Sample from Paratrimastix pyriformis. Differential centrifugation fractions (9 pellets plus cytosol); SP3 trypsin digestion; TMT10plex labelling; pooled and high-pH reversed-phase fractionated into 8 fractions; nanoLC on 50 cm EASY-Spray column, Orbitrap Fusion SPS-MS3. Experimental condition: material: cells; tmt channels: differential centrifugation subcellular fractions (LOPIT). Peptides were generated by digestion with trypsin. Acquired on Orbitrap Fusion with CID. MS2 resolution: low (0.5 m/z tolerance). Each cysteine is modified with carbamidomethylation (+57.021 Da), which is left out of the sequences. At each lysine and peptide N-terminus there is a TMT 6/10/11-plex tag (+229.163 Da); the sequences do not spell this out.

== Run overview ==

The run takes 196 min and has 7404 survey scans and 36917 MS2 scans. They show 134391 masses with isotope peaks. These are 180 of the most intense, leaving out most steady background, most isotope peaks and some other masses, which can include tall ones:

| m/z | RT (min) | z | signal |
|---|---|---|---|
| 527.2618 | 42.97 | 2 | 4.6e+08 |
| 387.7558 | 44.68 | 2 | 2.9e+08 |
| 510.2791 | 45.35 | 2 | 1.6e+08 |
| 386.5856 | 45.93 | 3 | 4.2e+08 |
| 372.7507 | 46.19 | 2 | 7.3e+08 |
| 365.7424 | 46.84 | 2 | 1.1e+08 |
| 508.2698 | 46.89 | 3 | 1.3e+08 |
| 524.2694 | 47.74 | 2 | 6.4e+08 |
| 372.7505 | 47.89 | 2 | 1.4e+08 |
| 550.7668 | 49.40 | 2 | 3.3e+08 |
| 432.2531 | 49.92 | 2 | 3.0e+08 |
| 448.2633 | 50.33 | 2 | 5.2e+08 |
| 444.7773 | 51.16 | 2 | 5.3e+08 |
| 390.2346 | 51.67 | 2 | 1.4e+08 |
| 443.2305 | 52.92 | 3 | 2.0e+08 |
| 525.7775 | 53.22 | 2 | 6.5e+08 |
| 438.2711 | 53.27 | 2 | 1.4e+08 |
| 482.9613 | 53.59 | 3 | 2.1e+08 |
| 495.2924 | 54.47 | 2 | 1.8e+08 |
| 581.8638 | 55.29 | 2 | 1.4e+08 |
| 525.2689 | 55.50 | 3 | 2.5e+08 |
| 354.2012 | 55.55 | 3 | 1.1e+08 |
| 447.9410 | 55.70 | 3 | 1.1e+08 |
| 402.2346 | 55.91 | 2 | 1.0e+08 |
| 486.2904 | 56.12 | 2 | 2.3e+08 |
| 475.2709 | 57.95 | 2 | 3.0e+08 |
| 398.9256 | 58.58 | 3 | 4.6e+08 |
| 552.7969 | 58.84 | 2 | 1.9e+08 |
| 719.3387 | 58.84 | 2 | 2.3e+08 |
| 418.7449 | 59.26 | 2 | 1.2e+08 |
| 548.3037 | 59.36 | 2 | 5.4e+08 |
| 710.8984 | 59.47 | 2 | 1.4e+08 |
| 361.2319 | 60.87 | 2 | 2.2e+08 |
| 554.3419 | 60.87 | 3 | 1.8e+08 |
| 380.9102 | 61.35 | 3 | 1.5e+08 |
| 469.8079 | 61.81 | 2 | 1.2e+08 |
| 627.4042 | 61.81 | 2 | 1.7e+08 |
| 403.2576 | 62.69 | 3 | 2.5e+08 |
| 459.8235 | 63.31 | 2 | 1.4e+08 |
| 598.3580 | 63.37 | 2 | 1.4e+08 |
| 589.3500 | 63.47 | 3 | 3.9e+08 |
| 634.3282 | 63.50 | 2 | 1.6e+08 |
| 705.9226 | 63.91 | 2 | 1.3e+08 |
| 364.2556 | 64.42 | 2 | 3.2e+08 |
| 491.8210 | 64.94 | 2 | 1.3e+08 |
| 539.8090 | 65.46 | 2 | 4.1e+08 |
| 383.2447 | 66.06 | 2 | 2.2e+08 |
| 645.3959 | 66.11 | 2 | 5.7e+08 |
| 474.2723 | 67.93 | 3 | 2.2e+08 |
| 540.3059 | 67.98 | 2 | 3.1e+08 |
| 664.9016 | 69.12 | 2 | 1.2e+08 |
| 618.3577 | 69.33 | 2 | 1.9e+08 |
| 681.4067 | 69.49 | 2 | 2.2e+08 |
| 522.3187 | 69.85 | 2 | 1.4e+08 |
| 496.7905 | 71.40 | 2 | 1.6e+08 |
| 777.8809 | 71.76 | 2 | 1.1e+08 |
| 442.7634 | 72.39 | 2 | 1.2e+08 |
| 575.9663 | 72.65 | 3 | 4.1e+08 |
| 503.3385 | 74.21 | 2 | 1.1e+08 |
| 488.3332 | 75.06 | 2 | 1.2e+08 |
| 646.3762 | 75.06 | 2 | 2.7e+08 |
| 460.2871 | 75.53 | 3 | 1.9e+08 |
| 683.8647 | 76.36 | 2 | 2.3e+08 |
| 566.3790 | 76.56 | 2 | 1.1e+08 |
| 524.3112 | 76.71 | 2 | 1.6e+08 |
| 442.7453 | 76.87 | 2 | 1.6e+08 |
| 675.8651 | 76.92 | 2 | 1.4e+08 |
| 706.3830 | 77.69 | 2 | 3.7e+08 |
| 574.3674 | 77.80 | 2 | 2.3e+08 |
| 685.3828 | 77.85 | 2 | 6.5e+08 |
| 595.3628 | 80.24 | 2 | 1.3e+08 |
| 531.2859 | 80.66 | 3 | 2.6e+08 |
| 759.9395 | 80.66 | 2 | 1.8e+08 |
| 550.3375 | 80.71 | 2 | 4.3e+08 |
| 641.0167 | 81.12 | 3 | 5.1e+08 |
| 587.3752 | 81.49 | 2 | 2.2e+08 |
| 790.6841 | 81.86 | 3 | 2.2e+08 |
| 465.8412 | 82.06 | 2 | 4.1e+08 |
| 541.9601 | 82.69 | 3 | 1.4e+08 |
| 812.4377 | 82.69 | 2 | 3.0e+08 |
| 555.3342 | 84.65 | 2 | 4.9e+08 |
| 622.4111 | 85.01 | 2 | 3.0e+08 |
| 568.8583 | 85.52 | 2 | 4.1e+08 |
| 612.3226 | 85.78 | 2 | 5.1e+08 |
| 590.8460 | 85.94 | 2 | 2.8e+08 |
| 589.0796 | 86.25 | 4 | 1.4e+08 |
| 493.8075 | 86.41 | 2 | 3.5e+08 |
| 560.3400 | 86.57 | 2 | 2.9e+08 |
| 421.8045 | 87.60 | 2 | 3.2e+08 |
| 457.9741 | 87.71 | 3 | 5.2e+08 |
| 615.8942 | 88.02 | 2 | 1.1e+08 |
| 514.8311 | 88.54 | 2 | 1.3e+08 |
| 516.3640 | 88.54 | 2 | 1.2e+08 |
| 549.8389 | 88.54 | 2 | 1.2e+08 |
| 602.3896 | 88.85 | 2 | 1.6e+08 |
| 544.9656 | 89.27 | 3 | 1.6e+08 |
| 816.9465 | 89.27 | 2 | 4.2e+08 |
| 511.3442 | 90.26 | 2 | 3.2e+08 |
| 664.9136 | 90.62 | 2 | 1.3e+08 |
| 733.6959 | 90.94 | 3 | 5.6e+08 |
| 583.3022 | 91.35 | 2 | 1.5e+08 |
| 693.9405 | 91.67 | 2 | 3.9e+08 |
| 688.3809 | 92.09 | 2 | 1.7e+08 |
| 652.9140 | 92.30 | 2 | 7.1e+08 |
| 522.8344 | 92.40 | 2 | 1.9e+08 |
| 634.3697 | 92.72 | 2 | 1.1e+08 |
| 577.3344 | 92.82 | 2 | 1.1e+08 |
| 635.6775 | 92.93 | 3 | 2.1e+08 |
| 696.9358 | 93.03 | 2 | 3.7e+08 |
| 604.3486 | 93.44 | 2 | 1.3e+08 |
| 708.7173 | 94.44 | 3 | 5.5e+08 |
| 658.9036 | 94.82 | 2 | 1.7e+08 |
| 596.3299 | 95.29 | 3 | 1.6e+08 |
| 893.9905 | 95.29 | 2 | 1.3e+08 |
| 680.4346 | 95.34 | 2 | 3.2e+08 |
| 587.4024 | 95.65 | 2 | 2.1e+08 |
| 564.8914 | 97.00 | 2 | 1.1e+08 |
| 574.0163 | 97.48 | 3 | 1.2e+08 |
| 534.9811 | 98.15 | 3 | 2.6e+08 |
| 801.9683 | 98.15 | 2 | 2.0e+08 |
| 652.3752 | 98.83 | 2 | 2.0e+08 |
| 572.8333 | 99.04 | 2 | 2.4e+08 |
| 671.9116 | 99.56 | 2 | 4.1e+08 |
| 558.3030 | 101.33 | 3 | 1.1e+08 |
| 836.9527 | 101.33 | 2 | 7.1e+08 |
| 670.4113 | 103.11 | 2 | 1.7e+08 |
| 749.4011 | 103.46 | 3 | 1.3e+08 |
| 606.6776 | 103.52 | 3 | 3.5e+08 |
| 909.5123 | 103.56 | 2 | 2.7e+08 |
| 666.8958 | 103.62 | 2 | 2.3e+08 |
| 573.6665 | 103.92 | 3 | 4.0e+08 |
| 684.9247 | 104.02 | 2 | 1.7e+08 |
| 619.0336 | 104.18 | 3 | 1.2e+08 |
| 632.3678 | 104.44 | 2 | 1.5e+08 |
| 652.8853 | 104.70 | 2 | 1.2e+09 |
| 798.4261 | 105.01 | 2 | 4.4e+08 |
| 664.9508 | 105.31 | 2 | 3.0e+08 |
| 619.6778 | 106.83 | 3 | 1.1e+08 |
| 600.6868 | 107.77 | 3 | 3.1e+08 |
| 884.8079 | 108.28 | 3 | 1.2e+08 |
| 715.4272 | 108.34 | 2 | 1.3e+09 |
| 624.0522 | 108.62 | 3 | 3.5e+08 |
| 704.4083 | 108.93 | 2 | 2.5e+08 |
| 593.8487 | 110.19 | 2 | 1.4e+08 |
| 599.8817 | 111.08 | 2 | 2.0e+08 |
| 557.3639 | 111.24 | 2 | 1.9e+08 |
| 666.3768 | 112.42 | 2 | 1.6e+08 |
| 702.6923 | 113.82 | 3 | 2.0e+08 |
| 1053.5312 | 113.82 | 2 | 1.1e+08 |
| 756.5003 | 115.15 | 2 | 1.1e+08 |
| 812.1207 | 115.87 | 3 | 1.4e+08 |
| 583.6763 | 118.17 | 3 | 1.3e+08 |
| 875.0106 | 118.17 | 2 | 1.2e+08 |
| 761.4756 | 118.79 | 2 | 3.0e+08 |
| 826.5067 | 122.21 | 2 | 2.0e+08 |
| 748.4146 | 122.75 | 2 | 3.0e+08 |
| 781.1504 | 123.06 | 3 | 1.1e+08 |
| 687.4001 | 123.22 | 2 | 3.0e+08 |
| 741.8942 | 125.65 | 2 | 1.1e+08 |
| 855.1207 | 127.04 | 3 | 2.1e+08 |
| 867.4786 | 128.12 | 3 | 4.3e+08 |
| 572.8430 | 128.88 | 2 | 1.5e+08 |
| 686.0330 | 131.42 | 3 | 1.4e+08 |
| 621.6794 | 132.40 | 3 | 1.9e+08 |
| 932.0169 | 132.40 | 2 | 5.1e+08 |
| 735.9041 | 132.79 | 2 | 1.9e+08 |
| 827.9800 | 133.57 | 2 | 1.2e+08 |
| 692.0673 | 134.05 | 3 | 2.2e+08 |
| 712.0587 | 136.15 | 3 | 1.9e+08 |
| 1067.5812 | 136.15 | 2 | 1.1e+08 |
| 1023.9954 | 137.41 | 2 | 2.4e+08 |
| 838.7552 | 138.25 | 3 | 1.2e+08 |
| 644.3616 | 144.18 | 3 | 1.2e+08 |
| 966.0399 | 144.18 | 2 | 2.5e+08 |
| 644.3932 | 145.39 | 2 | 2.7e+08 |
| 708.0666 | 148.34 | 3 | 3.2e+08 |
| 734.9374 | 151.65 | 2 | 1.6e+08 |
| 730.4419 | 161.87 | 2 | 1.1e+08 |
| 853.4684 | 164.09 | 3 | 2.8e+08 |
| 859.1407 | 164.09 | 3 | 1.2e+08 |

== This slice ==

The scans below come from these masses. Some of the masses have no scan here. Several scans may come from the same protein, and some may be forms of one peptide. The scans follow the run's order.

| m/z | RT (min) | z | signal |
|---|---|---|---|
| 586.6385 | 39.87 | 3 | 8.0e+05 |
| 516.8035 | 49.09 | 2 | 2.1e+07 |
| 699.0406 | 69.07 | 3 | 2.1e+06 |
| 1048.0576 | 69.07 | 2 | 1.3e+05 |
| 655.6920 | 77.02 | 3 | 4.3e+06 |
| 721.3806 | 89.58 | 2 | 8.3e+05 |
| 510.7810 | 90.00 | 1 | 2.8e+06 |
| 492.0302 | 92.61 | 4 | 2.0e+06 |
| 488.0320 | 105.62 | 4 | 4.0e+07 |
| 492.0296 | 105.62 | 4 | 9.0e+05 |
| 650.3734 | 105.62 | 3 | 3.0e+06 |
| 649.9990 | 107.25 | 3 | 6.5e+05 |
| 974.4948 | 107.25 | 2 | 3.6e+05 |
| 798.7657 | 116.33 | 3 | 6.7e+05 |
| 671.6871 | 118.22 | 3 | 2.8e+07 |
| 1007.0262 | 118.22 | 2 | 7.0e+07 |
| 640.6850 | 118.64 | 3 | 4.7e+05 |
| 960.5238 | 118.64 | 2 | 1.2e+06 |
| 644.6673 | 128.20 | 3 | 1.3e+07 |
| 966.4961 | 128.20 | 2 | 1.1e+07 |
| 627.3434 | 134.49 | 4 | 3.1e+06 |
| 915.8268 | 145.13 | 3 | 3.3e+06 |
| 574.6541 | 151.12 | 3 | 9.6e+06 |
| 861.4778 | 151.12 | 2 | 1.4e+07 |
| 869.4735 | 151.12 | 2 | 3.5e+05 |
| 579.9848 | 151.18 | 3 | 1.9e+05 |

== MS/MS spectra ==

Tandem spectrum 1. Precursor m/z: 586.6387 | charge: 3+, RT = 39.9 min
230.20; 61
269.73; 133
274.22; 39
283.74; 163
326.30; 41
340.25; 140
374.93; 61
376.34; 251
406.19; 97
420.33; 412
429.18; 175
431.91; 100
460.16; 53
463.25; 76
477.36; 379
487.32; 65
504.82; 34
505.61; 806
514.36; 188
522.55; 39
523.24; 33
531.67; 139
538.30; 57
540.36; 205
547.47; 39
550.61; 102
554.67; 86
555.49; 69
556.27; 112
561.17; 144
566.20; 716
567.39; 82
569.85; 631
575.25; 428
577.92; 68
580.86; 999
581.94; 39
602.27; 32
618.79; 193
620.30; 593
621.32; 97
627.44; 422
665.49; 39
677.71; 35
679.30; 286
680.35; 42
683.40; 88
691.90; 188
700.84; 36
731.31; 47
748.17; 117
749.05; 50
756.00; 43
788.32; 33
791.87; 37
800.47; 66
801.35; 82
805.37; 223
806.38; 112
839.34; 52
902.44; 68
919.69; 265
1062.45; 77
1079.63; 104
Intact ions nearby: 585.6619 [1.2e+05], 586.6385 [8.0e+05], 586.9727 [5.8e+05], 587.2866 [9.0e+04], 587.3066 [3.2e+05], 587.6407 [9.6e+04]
Interpreted peaks: 580.86 [parent-H2O^3] | 505.61 [b7^2] | 566.20 [b3] | 569.85 [b8^2] | 620.30 [y3] | 627.44 [b9^2] | 420.33 [b5^2] | 477.36 [b6^2] | 679.30 [b4] | 376.34 [y1] | 805.37 [y5] | 540.36 [y7^2] | 618.79 [b9-NH3^2 or b9-H2O^2] | 691.90 [b10^2 or y10-H2O^2] | 429.18 [b2] | 283.74 [b3^2] | 340.25 [b4^2] | 748.17 [y4] | 806.38 [y5 13C] | 1079.63 [y7] | 621.32 [y3 13C] | 567.39 [b3 13C] | 1062.45 [y7-NH3] | 902.44 [y6-NH3] | 487.32 [y2-H2O] | 538.30 [a3] | 460.16 [y6^2] | 839.34 [b5] | 749.05 [y4 13C] | 731.31 [y4-NH3] | 680.35 [b4 13C] | 665.49 [y9^2] | 700.84 [y10^2] | 788.32 [y5-NH3] | 602.27 [y3-H2O]
Best candidate: QAHICNGQDEK, 0.99
Source protein: glycine dehydrogenase (aminomethyl-transferring) (B0F466)

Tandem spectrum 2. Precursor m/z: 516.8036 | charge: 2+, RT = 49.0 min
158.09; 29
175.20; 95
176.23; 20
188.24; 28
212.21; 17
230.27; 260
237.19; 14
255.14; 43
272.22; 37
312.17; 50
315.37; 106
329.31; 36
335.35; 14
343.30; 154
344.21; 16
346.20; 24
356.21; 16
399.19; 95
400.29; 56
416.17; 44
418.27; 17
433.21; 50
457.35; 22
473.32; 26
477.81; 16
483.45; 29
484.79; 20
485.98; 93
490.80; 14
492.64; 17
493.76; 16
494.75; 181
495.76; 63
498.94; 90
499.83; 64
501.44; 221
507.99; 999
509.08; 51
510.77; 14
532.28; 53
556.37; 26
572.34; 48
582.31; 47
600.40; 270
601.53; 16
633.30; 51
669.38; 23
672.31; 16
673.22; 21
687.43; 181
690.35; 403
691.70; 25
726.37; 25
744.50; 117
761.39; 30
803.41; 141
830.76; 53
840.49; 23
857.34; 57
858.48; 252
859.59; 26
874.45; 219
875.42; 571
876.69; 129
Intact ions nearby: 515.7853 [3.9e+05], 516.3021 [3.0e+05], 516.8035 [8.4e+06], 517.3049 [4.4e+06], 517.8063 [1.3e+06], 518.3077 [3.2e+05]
Interpreted peaks: 507.99 [parent-H2O^2] | 690.35 [y7] | 600.40 [b4] | 858.48 [b7] | 501.44 [b3] | 687.43 [b5] | 343.30 [b1] | 744.50 [b6] | 315.37 [a1] | 175.20 [y1] | 400.29 [b2] | 532.28 [y5] | 633.30 [y6] | 433.21 [y4] | 582.31 [b4-H2O] | 416.17 [y4-NH3] | 272.22 [y2-NH3] | 483.45 [b3-H2O] | 158.09 [y1-NH3] | 473.32 [a3] | 859.59 [b7 13C] | 726.37 [b6-H2O] | 346.20 [y3] | 840.49 [b7-H2O] | 669.38 [b5-H2O] | 601.53 [b4 13C]
Best candidate: LGTVSGNR, 0.99
Source protein: glycine dehydrogenase (aminomethyl-transferring) (B0F466)

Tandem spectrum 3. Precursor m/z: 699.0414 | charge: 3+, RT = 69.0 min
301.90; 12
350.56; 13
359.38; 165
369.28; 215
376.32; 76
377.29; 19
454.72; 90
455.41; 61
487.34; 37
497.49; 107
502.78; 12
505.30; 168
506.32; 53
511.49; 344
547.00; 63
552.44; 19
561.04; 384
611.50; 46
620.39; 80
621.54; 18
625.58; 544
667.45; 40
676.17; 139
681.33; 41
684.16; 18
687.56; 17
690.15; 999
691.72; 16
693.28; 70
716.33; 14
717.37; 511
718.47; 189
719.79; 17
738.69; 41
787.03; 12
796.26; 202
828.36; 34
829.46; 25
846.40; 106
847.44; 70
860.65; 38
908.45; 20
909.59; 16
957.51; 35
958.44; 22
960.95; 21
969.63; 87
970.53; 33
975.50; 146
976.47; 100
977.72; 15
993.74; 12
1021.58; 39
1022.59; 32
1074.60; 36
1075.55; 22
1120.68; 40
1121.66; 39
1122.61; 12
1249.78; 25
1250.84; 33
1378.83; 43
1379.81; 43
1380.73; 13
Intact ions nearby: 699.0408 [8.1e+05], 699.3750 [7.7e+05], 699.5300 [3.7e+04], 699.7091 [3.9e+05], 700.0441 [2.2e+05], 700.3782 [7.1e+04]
Interpreted peaks: 690.15 [b10^2] | 625.58 [b9^2] | 717.37 [y4] | 561.04 [b8^2] | 511.49 [b7^2] | 796.26 [b12^2] | 718.47 [y4 13C] | 505.30 [y2] | 359.38 [y4^2] | 975.50 [y6] | 846.40 [y5] | 976.47 [y6 13C] | 454.72 [b6^2] | 620.39 [y3] | 376.32 [y1] | 847.44 [y5 13C] | 506.32 [y2 13C] | 1378.83 [b10] | 1379.81 [b10 13C] | 1120.68 [b8] | 1021.58 [b7] | 860.65 [b13^2] | 487.34 [y2-H2O] | 1074.60 [y7] | 957.51 [y6-H2O] | 828.36 [y5-H2O] | 1022.59 [b7 13C] | 1249.78 [b9] | 1075.55 [y7 13C] | 908.45 [b6] | 377.29 [y1 13C] | 621.54 [y3 13C]
Best candidate: RGTSYNLVEEPDEK, 0.99
Source protein: glycine dehydrogenase (aminomethyl-transferring) (B0F466)

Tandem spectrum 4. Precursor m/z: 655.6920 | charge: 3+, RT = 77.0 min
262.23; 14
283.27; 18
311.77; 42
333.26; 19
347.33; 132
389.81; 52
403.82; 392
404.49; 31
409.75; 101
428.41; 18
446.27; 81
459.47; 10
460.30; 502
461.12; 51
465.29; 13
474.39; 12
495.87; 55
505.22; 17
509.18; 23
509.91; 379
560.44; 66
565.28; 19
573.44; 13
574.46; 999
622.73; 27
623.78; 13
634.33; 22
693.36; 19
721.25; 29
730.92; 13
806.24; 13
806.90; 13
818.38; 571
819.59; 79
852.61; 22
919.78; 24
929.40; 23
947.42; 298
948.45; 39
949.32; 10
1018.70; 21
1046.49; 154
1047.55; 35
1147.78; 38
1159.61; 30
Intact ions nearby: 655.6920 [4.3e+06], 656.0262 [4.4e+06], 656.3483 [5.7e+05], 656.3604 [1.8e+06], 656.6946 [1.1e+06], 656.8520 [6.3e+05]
Interpreted peaks: 574.46 [b9^2] | 818.38 [y7] | 460.30 [b7^2] | 403.82 [b6^2] | 509.91 [b8^2] | 947.42 [y8] | 1046.49 [y9] | 347.33 [b5^2] | 409.75 [y7^2] | 311.77 [b4^2] | 948.45 [y8 13C] | 1147.78 [b9] | 1047.55 [y9 13C] | 1159.61 [y10] | 721.25 [y6] | 919.78 [b7] | 929.40 [y8-H2O] | 634.33 [y5] | 852.61 [b14^2] | 1018.70 [b8] | 505.22 [y4] | 262.23 [y2]
Best candidate: VVHGALLVEPSENESR, 0.99
Source protein: glycine dehydrogenase (aminomethyl-transferring) (B0F466)

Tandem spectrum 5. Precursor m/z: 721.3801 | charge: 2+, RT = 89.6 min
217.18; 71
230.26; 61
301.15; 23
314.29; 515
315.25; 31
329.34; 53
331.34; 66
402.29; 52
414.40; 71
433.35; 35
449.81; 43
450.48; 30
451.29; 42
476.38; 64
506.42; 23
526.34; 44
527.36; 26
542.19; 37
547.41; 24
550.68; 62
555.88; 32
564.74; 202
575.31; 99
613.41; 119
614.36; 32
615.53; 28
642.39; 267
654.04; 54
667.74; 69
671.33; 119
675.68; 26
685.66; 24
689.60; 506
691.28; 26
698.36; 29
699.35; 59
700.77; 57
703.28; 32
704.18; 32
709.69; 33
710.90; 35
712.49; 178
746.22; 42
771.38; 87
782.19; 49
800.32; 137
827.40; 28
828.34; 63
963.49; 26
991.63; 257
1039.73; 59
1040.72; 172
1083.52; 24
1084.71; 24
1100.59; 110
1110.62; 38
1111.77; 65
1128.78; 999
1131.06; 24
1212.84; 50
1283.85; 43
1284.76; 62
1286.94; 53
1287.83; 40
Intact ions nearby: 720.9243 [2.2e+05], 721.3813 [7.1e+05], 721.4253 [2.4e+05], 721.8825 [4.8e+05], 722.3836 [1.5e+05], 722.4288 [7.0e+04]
Interpreted peaks: 1128.78 [b8] | 314.29 [y3] | 642.39 [b4] | 991.63 [b7] | 564.74 [b8^2] | 712.49 [parent-H2O^2] | 800.32 [y7] | 613.41 [b9^2] | 671.33 [y6] | 1100.59 [a8] | 771.38 [b5] | 414.40 [b2] | 217.18 [y2] | 451.29 [y4] | 1110.62 [b8-H2O] | 433.35 [y4-H2O] | 301.15 [b1]
Best candidate: ALIDEGYHPPT, 0.99
Source protein: glycine dehydrogenase (aminomethyl-transferring) (B0F466)

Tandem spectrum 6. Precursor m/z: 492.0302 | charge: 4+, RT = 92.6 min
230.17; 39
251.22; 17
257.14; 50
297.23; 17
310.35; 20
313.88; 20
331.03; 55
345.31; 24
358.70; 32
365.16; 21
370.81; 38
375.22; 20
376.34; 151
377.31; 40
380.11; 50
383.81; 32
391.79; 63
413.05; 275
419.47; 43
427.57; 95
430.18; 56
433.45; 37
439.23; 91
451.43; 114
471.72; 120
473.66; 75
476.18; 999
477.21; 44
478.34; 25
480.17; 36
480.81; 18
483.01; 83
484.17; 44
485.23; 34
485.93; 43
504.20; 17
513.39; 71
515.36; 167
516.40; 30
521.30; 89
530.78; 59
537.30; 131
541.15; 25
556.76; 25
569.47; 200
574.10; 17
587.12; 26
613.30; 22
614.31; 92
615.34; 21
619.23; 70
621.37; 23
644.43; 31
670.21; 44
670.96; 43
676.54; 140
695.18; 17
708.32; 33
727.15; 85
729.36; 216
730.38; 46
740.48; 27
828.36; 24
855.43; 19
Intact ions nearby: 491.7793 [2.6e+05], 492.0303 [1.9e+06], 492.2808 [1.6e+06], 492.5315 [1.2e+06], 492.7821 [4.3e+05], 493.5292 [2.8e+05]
Interpreted peaks: 413.05 [y8^3] | 729.36 [b5] | 569.47 [y7^2] | 515.36 [b3] | 376.34 [y1] | 676.54 [y9^2] | 451.43 [y9^3] | 427.57 [y5^2] | 614.31 [b4] | 727.15 [b11^2] | 513.39 [y2] | 730.38 [b5 13C] | 377.31 [y1 13C] | 516.40 [b3 13C] | 740.48 [y4] | 345.31 [b1] | 615.34 [b4 13C]
Best candidate: DLGVDVM[Oxidation]HLNLHK, 0.98
Source protein: glycine dehydrogenase (aminomethyl-transferring) (B0F466)

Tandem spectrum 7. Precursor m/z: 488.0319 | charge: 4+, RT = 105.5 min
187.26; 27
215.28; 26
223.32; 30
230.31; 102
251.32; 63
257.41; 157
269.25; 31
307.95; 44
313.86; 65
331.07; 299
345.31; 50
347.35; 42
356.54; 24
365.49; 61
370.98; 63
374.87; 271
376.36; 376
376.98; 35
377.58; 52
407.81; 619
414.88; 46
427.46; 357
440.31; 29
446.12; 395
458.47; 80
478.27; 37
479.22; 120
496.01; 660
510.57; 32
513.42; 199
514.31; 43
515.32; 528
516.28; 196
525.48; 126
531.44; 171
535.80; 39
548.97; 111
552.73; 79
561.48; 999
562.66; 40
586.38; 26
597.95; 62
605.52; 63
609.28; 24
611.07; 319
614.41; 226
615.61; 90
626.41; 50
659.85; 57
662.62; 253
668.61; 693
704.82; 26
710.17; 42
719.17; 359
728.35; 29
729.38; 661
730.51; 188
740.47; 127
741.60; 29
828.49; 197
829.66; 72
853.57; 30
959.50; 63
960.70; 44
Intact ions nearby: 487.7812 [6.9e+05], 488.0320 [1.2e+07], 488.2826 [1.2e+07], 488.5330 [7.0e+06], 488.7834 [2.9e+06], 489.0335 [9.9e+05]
Against scan 6, this peptide measures about 15.99 Da lighter. Shared peaks include scan 6's b1, b3, b4, b5, y1, y2, y4 and y5^2. Shifted by that mass, divided by the ion's charge: scan 6's b11^2 to 719.17, y7^2 to 561.48, y8^3 to 407.81, y9^2 to 668.61, y9^3 to 446.12.
Interpreted peaks: 561.48 [y7^2] | 668.61 [y9^2] | 729.38 [b5] | 496.01 [y6^2] | 407.81 [y8^3] | 515.32 [b3] | 446.12 [y9^3] | 376.36 [y1] | 719.17 [b11^2] | 427.46 [y5^2] | 611.07 [y8^2] | 331.07 [y6^3] | 374.87 [y7^3] | 662.62 [b10^2] | 614.41 [b4] | 513.42 [y2] | 828.49 [b6] | 516.28 [b3 13C] | 730.51 [b5 13C] | 257.41 [y2^2] | 740.47 [y4] | 525.48 [b12^3] | 479.22 [y10^3] | 548.97 [b8^2] | 615.61 [b4 13C] | 829.66 [b6 13C] | 605.52 [b9^2] | 959.50 [b7] | 345.31 [b1] | 626.41 [y3] | 414.88 [b6^2] | 514.31 [y2 13C] | 853.57 [y5] | 741.60 [y4 13C] | 440.31 [b2-H2O] | 586.38 [a4]
Best candidate: DLGVDVMHLNLHK, 0.99
Source protein: glycine dehydrogenase (aminomethyl-transferring) (B0F466)

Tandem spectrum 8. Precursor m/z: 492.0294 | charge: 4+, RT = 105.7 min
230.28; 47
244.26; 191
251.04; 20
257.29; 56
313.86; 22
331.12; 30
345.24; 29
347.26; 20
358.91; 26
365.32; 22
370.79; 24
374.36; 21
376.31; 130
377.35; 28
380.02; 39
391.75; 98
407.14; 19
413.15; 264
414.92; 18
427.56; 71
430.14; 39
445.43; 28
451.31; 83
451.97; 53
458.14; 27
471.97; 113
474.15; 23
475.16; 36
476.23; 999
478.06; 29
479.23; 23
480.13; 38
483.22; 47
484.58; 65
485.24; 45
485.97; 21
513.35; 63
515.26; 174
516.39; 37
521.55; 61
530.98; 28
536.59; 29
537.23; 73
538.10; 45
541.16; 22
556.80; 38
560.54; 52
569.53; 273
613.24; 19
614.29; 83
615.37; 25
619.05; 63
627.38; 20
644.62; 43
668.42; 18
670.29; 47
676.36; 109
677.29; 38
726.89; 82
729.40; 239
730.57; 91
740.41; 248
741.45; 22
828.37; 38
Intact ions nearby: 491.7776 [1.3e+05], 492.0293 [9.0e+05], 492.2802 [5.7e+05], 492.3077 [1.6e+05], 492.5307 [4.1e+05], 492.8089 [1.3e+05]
Same precursor as scan 6, but 13 min later. Recurring here: scan 6's b11^2, y1, y2, y4, y7^2, y8^3, y9^2 and y9^3.
Interpreted peaks: 569.53 [y7^2] | 413.15 [y8^3] | 740.41 [y4] | 729.40 [b5] | 515.26 [b3] | 376.31 [y1] | 676.36 [y9^2] | 730.57 [b5 13C] | 614.29 [b4] | 451.31 [y9^3] | 726.89 [b11^2] | 513.35 [y2] | 670.29 [b10^2] | 828.37 [b6] | 556.80 [b8^2] | 516.39 [b3 13C] | 345.24 [b1] | 377.35 [y1 13C] | 615.37 [b4 13C] | 741.45 [y4 13C]
Best candidate: DLGVDVM[Oxidation]HLNLHK, 0.99
Source protein: glycine dehydrogenase (aminomethyl-transferring) (B0F466)

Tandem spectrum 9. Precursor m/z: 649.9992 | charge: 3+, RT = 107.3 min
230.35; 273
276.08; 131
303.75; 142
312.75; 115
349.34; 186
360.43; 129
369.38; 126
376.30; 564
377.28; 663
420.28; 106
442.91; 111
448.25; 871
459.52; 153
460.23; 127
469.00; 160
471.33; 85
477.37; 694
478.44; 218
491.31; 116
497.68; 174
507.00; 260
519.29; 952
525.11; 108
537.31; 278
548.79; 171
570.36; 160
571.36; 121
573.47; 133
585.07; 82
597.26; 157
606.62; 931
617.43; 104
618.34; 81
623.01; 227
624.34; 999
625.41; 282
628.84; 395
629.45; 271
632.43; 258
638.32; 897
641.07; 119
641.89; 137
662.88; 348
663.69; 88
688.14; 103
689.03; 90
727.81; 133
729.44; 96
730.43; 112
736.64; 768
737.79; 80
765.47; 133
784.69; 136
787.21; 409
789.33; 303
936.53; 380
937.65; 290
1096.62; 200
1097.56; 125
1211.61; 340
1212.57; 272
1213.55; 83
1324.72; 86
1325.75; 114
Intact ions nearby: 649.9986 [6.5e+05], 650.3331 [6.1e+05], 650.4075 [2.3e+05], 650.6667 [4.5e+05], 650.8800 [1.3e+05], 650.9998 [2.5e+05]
Interpreted peaks: 624.34 [y3] | 606.62 [b8^2] | 736.64 [b10^2] | 477.37 [y2] | 376.30 [y1] | 787.21 [b11^2] | 936.53 [b6] | 662.88 [b9^2] | 1211.61 [b8] | 789.33 [b5] | 937.65 [b6 13C] | 625.41 [y3 13C] | 1212.57 [b8 13C] | 507.00 [y6^2] | 478.44 [y2 13C] | 1096.62 [b7] | 548.79 [b7^2] | 469.00 [b6^2] | 597.26 [b8-H2O^2] | 573.47 [b3] | 369.38 [y4^2] | 1097.56 [b7 13C] | 312.75 [y3^2] | 1324.72 [b9]
Best candidate: ETLDTFCDIM[Oxidation]TK, 0.99
Source protein: glycine dehydrogenase (aminomethyl-transferring) (B0F466)

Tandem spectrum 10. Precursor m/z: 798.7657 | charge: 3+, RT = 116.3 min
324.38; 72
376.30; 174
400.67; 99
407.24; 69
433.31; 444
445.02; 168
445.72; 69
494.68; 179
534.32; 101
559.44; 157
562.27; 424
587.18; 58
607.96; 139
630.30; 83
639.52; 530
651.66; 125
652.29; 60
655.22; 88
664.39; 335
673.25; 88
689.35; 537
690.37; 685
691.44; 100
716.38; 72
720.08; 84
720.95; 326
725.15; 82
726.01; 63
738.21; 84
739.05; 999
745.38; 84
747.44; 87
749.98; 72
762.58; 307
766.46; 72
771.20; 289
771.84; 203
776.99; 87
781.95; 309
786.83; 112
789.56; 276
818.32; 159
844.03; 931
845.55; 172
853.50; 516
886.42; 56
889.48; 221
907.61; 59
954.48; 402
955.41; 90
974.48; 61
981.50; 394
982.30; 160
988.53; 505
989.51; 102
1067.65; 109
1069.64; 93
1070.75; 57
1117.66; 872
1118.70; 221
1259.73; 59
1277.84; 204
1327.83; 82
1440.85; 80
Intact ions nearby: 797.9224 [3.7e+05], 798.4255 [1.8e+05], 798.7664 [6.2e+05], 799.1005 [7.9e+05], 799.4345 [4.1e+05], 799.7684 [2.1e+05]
Interpreted peaks: 844.03 [b14-H2O^2] | 1117.66 [b9] | 690.37 [y4] | 639.52 [y9^2] | 853.50 [y5] | 988.53 [b8] | 433.31 [y2] | 562.27 [y3] | 954.48 [y6] | 981.50 [b16^2] | 664.39 [b11^2] | 720.95 [b12^2] | 762.58 [b13-H2O^2] | 1118.70 [b9 13C] | 889.48 [b7] | 1277.84 [y9] | 771.84 [b13^2] | 376.30 [y1] | 818.32 [b6] | 559.44 [b9^2] | 607.96 [b10^2] | 1067.65 [y7] | 989.51 [b8 13C] | 534.32 [y7^2] | 691.44 [y4 13C] | 955.41 [y6 13C] | 747.44 [b5] | 1327.83 [b11] | 1440.85 [b12] | 1259.73 [y9-H2O]
Best candidate: ADETTAAVEPILTYQQ[Deamidated]GK, 0.95
Source protein: glycine dehydrogenase (aminomethyl-transferring) (B0F466)

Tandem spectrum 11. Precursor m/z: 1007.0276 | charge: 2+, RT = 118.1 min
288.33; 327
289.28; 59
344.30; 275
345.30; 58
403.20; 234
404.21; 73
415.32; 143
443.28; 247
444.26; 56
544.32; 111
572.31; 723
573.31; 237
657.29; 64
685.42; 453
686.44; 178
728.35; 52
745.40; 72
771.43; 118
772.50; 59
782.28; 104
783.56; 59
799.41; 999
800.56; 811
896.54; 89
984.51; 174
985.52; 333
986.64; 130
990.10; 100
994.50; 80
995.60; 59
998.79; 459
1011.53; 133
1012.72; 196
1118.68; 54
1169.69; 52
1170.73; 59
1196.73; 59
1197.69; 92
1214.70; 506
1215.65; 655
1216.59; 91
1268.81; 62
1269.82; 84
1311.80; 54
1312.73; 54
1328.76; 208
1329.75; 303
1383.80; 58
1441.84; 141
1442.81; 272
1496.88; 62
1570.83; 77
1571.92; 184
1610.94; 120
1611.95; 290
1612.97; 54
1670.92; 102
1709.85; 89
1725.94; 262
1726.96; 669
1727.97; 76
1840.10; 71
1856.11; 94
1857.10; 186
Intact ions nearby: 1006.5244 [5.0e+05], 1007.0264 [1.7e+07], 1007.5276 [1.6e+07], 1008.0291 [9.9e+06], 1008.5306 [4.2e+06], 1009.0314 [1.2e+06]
Interpreted peaks: 799.41 [b5] | 572.31 [b3] | 1214.70 [y11] | 685.42 [b4] | 985.52 [y9-NH3] | 288.33 [y2] | 344.30 [b1] | 1725.94 [b14] | 443.28 [b2] | 573.31 [b3 13C] | 403.20 [y3] | 1328.76 [y12] | 686.44 [b4 13C] | 984.51 [y9-H2O] | 415.32 [a2] | 1441.84 [y13] | 1011.53 [b7] | 986.64 [y9-NH3 13C] | 1610.94 [b13] | 771.43 [a5] | 544.32 [a3] | 782.28 [b5-NH3] | 1197.69 [y11-NH3] | 896.54 [b6] | 994.50 [b7-NH3] | 1570.83 [y14] | 404.21 [y3 13C] | 745.40 [y6] | 657.29 [a4] | 1268.81 [b10] | 995.60 [b7-NH3 13C] | 1196.73 [y11-H2O] | 444.26 [b2 13C] | 1311.80 [y12-NH3] | 1312.73 [y12-NH3 13C] | 728.35 [y6-NH3] | 1169.69 [b9]
Best candidate: NVELNPDGTVNLDDLR, 0.99
Source protein: glycine dehydrogenase (aminomethyl-transferring) (B0F466)

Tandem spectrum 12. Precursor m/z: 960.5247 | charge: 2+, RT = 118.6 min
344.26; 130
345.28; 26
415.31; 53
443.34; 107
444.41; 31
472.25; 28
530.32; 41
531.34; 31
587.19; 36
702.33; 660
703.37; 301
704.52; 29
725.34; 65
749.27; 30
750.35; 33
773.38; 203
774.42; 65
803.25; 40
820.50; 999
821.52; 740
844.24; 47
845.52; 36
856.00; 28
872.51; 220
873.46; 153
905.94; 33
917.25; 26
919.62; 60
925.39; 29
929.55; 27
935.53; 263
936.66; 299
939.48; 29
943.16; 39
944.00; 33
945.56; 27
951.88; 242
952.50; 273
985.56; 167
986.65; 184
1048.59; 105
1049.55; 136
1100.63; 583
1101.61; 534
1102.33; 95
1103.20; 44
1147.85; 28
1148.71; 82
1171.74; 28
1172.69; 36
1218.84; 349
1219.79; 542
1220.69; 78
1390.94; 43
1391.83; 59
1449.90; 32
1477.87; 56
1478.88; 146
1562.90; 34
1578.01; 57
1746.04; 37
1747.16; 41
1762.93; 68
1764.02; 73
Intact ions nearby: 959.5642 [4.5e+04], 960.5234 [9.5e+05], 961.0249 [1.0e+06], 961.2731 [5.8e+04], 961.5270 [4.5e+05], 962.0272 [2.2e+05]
Interpreted peaks: 820.50 [y7] | 702.33 [b5] | 1100.63 [b9] | 1218.84 [y11] | 703.37 [b5 13C] | 952.50 [parent-NH3^2] | 935.53 [y8] | 951.88 [parent-H2O^2] | 872.51 [b7] | 773.38 [b6] | 985.56 [b8] | 873.46 [b7 13C] | 344.26 [b1] | 443.34 [b2] | 1048.59 [y9] | 774.42 [b6 13C] | 1477.87 [y14] | 415.31 [a2] | 1747.16 [b15 13C] | 530.32 [b3] | 1746.04 [b15] | 444.41 [b2 13C] | 472.25 [y4] | 1171.74 [b10]
Best candidate: NVSGDAVLN[Deamidated]ANYILAR, 0.99
Source protein: glycine dehydrogenase (aminomethyl-transferring) (B0F466)

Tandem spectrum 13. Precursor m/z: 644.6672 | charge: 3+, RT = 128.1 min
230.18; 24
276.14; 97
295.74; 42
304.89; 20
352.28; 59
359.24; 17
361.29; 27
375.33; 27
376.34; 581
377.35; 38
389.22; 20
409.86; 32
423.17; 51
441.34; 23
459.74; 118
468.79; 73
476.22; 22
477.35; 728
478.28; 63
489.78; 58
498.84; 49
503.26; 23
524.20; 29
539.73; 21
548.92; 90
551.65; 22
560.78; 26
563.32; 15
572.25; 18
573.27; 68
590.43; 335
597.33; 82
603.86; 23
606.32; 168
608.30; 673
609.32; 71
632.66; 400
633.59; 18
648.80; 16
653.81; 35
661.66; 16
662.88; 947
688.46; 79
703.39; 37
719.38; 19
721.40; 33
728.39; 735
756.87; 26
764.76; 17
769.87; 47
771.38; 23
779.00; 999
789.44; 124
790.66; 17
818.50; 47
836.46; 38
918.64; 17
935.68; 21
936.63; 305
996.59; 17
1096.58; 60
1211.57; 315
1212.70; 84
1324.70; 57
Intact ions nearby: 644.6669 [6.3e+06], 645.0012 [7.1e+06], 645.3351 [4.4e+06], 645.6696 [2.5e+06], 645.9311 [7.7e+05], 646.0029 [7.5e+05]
Relative to scan 9, this peptide measures about 16.00 Da lighter. The peaks in common include scan 9's b7, b7^2, b8, b8^2, b9, b9^2, y1 and y2. Shifted by that mass, divided by the ion's charge: that scan's b10^2 to 728.39, b11^2 to 779.00, y3 to 608.30, y3^2 to 304.89, y4^2 to 361.29.
Interpreted peaks: 779.00 [b11^2] | 662.88 [b9^2] | 728.39 [b10^2] | 477.35 [y2] | 608.30 [y3] | 376.34 [y1] | 1211.57 [b8] | 936.63 [b6] | 606.32 [b8^2] | 789.44 [b5] | 459.74 [b6-H2O^2] | 548.92 [b7^2] | 1212.70 [b8 13C] | 597.33 [b8-H2O^2] | 688.46 [b4] | 468.79 [b6^2] | 609.32 [y3 13C] | 573.27 [b3] | 478.28 [y2 13C] | 1096.58 [b7] | 489.78 [y6-H2O^2] | 1324.70 [b9] | 498.84 [y6^2] | 818.50 [y5-H2O] | 769.87 [b11-H2O^2] | 377.35 [y1 13C] | 836.46 [y5] | 703.39 [y4-H2O] | 653.81 [b9-H2O^2] | 721.40 [y4] | 361.29 [y4^2] | 771.38 [b5-H2O] | 539.73 [b7-H2O^2] | 304.89 [y3^2] | 359.24 [b1] | 996.59 [y6]
Best candidate: ETLDTFCDIMTK, 0.99
Source protein: glycine dehydrogenase (aminomethyl-transferring) (B0F466)

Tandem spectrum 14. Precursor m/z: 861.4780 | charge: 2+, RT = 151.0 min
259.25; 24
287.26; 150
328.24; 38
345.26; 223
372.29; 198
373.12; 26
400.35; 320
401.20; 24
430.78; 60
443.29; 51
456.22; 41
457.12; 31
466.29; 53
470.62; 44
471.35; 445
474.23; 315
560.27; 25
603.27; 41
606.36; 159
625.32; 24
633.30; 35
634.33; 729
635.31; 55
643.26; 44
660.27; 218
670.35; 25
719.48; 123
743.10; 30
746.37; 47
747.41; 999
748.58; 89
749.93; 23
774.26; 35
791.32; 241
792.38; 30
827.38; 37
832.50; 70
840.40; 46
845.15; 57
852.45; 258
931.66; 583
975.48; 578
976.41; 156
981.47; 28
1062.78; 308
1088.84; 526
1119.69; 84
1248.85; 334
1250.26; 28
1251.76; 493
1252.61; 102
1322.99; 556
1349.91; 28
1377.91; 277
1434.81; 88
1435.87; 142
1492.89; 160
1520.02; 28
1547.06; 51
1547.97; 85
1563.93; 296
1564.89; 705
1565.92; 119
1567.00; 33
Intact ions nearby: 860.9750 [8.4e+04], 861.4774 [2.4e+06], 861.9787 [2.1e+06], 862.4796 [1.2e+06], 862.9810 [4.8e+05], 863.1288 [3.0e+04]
Interpreted peaks: 747.41 [b5] | 634.33 [b4] | 931.66 [b7] | 975.48 [y9] | 1322.99 [y12] | 1088.84 [y10] | 1251.76 [y11] | 471.35 [b3] | 1248.85 [b10] | 400.35 [b2] | 474.23 [y4] | 1062.78 [b8] | 1377.91 [b11] | 852.45 [parent-H2O^2] | 791.32 [y7] | 345.26 [y3] | 660.27 [y6] | 372.29 [a2] | 606.36 [a4] | 976.41 [y9 13C] | 287.26 [b1] | 1435.87 [y13] | 719.48 [a5] | 1252.61 [y11 13C] | 748.58 [b5 13C] | 1434.81 [b12] | 1547.97 [b13] | 1119.69 [b9] | 832.50 [a6] | 635.31 [b4 13C] | 443.29 [a3] | 643.26 [y6-NH3] | 603.27 [y5] | 456.22 [y4-H2O] | 328.24 [y3-NH3] | 774.26 [y7-NH3] | 792.38 [y7 13C] | 1349.91 [a11] | 1520.02 [a13] | 259.25 [a1] | 401.20 [b2 13C]
Best candidate: GLAYILAMGEEGLR, 0.99
Source protein: glycine dehydrogenase (aminomethyl-transferring) (B0F466)

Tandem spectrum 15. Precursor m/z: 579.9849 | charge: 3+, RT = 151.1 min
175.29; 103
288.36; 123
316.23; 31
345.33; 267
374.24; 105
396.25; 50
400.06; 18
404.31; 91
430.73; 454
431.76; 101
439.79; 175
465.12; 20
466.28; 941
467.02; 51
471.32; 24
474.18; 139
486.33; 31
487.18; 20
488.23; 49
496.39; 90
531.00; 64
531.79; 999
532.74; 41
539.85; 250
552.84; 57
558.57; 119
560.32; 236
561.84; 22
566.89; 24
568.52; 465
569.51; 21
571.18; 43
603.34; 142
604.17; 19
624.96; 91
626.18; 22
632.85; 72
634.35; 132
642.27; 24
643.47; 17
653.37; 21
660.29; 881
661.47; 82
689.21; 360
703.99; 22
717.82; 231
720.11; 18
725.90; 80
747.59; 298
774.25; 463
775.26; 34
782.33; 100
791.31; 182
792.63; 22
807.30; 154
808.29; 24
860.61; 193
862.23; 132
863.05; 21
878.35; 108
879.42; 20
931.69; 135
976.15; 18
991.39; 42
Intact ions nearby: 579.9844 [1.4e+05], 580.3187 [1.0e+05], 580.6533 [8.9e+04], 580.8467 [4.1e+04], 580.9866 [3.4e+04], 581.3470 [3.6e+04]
Against scan 14, this peptide measures about 15.99 Da heavier. Shared peaks include that scan's b3, b5, b7, y3, y4, y5 and y6. Shifted by that mass: scan 14's y7 to 807.30, y9 to 991.39.
Interpreted peaks: 466.28 [b7^2] | 660.29 [y6] | 568.52 [b9^2] | 430.73 [y8-H2O^2 or b6^2] | 747.59 [b5] | 345.33 [y3] | 539.85 [b8^2] | 860.61 [b6] | 439.79 [y8^2] | 807.30 [y7] | 603.34 [y5] | 474.18 [y4] | 931.69 [b7] | 634.35 [b4 or y11^2] | 288.36 [y2] | 878.35 [y8] | 175.29 [y1] | 782.33 [b13^2] | 404.31 [y7^2] | 496.39 [y9^2] | 661.47 [y6 13C] | 725.90 [b12^2] | 632.85 [b10^2] | 531.00 [b8-H2O^2] | 552.84 [y10^2] | 991.39 [y9] | 642.27 [y6-H2O] | 808.29 [y7 13C] | 471.32 [b3] | 879.42 [y8 13C] | 604.17 [y5 13C]
Best candidate: GLAYILAM[Oxidation]GEEGLR, 0.99
Source protein: glycine dehydrogenase (aminomethyl-transferring) (B0F466)

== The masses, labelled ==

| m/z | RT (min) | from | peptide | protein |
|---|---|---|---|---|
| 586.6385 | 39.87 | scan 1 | QAHICNGQDEK | glycine dehydrogenase (aminomethyl-transferring) (B0F466) |
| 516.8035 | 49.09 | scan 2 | LGTVSGNR | glycine dehydrogenase (aminomethyl-transferring) (B0F466) |
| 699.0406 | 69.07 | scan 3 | RGTSYNLVEEPDEK | glycine dehydrogenase (aminomethyl-transferring) (B0F466) |
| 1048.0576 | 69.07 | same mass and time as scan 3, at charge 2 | RGTSYNLVEEPDEK | glycine dehydrogenase (aminomethyl-transferring) (B0F466) |
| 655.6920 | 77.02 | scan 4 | VVHGALLVEPSENESR | glycine dehydrogenase (aminomethyl-transferring) (B0F466) |
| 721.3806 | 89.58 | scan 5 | ALIDEGYHPPT | glycine dehydrogenase (aminomethyl-transferring) (B0F466) |
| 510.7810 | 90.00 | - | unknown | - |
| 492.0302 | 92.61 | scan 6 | DLGVDVM[Oxidation]HLNLHK | glycine dehydrogenase (aminomethyl-transferring) (B0F466) |
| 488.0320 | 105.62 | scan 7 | DLGVDVMHLNLHK | glycine dehydrogenase (aminomethyl-transferring) (B0F466) |
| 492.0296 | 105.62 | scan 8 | DLGVDVM[Oxidation]HLNLHK | glycine dehydrogenase (aminomethyl-transferring) (B0F466) |
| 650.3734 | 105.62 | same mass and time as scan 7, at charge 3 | DLGVDVMHLNLHK | glycine dehydrogenase (aminomethyl-transferring) (B0F466) |
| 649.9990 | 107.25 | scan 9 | ETLDTFCDIM[Oxidation]TK | glycine dehydrogenase (aminomethyl-transferring) (B0F466) |
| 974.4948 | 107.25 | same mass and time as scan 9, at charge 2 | ETLDTFCDIM[Oxidation]TK | glycine dehydrogenase (aminomethyl-transferring) (B0F466) |
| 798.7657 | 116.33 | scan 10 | ADETTAAVEPILTYQQ[Deamidated]GK | glycine dehydrogenase (aminomethyl-transferring) (B0F466) |
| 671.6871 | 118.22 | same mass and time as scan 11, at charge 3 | NVELNPDGTVNLDDLR | glycine dehydrogenase (aminomethyl-transferring) (B0F466) |
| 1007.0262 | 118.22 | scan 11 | NVELNPDGTVNLDDLR | glycine dehydrogenase (aminomethyl-transferring) (B0F466) |
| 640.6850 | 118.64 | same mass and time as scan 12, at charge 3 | NVSGDAVLN[Deamidated]ANYILAR | glycine dehydrogenase (aminomethyl-transferring) (B0F466) |
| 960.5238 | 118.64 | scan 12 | NVSGDAVLN[Deamidated]ANYILAR | glycine dehydrogenase (aminomethyl-transferring) (B0F466) |
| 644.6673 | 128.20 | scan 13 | ETLDTFCDIMTK | glycine dehydrogenase (aminomethyl-transferring) (B0F466) |
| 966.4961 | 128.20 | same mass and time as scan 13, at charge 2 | ETLDTFCDIMTK | glycine dehydrogenase (aminomethyl-transferring) (B0F466) |
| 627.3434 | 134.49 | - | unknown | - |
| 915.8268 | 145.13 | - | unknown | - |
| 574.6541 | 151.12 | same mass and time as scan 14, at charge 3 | GLAYILAMGEEGLR | glycine dehydrogenase (aminomethyl-transferring) (B0F466) |
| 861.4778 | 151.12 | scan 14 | GLAYILAMGEEGLR | glycine dehydrogenase (aminomethyl-transferring) (B0F466) |
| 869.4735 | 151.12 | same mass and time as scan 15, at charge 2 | GLAYILAM[Oxidation]GEEGLR | glycine dehydrogenase (aminomethyl-transferring) (B0F466) |
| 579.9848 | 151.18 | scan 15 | GLAYILAM[Oxidation]GEEGLR | glycine dehydrogenase (aminomethyl-transferring) (B0F466) |

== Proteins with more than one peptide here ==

- Scans 1, 2, 3, 4, 5, 6, 7, 8, 9, 10, 11, 12, 13, 14 and 15: 11 peptides of glycine dehydrogenase (aminomethyl-transferring) (B0F466). These scans cover residues 12-19, 168-178, 205-220, 278-290, 324-337, 355-384, 422-432, 438-465 and 490-507 of its 507 residues.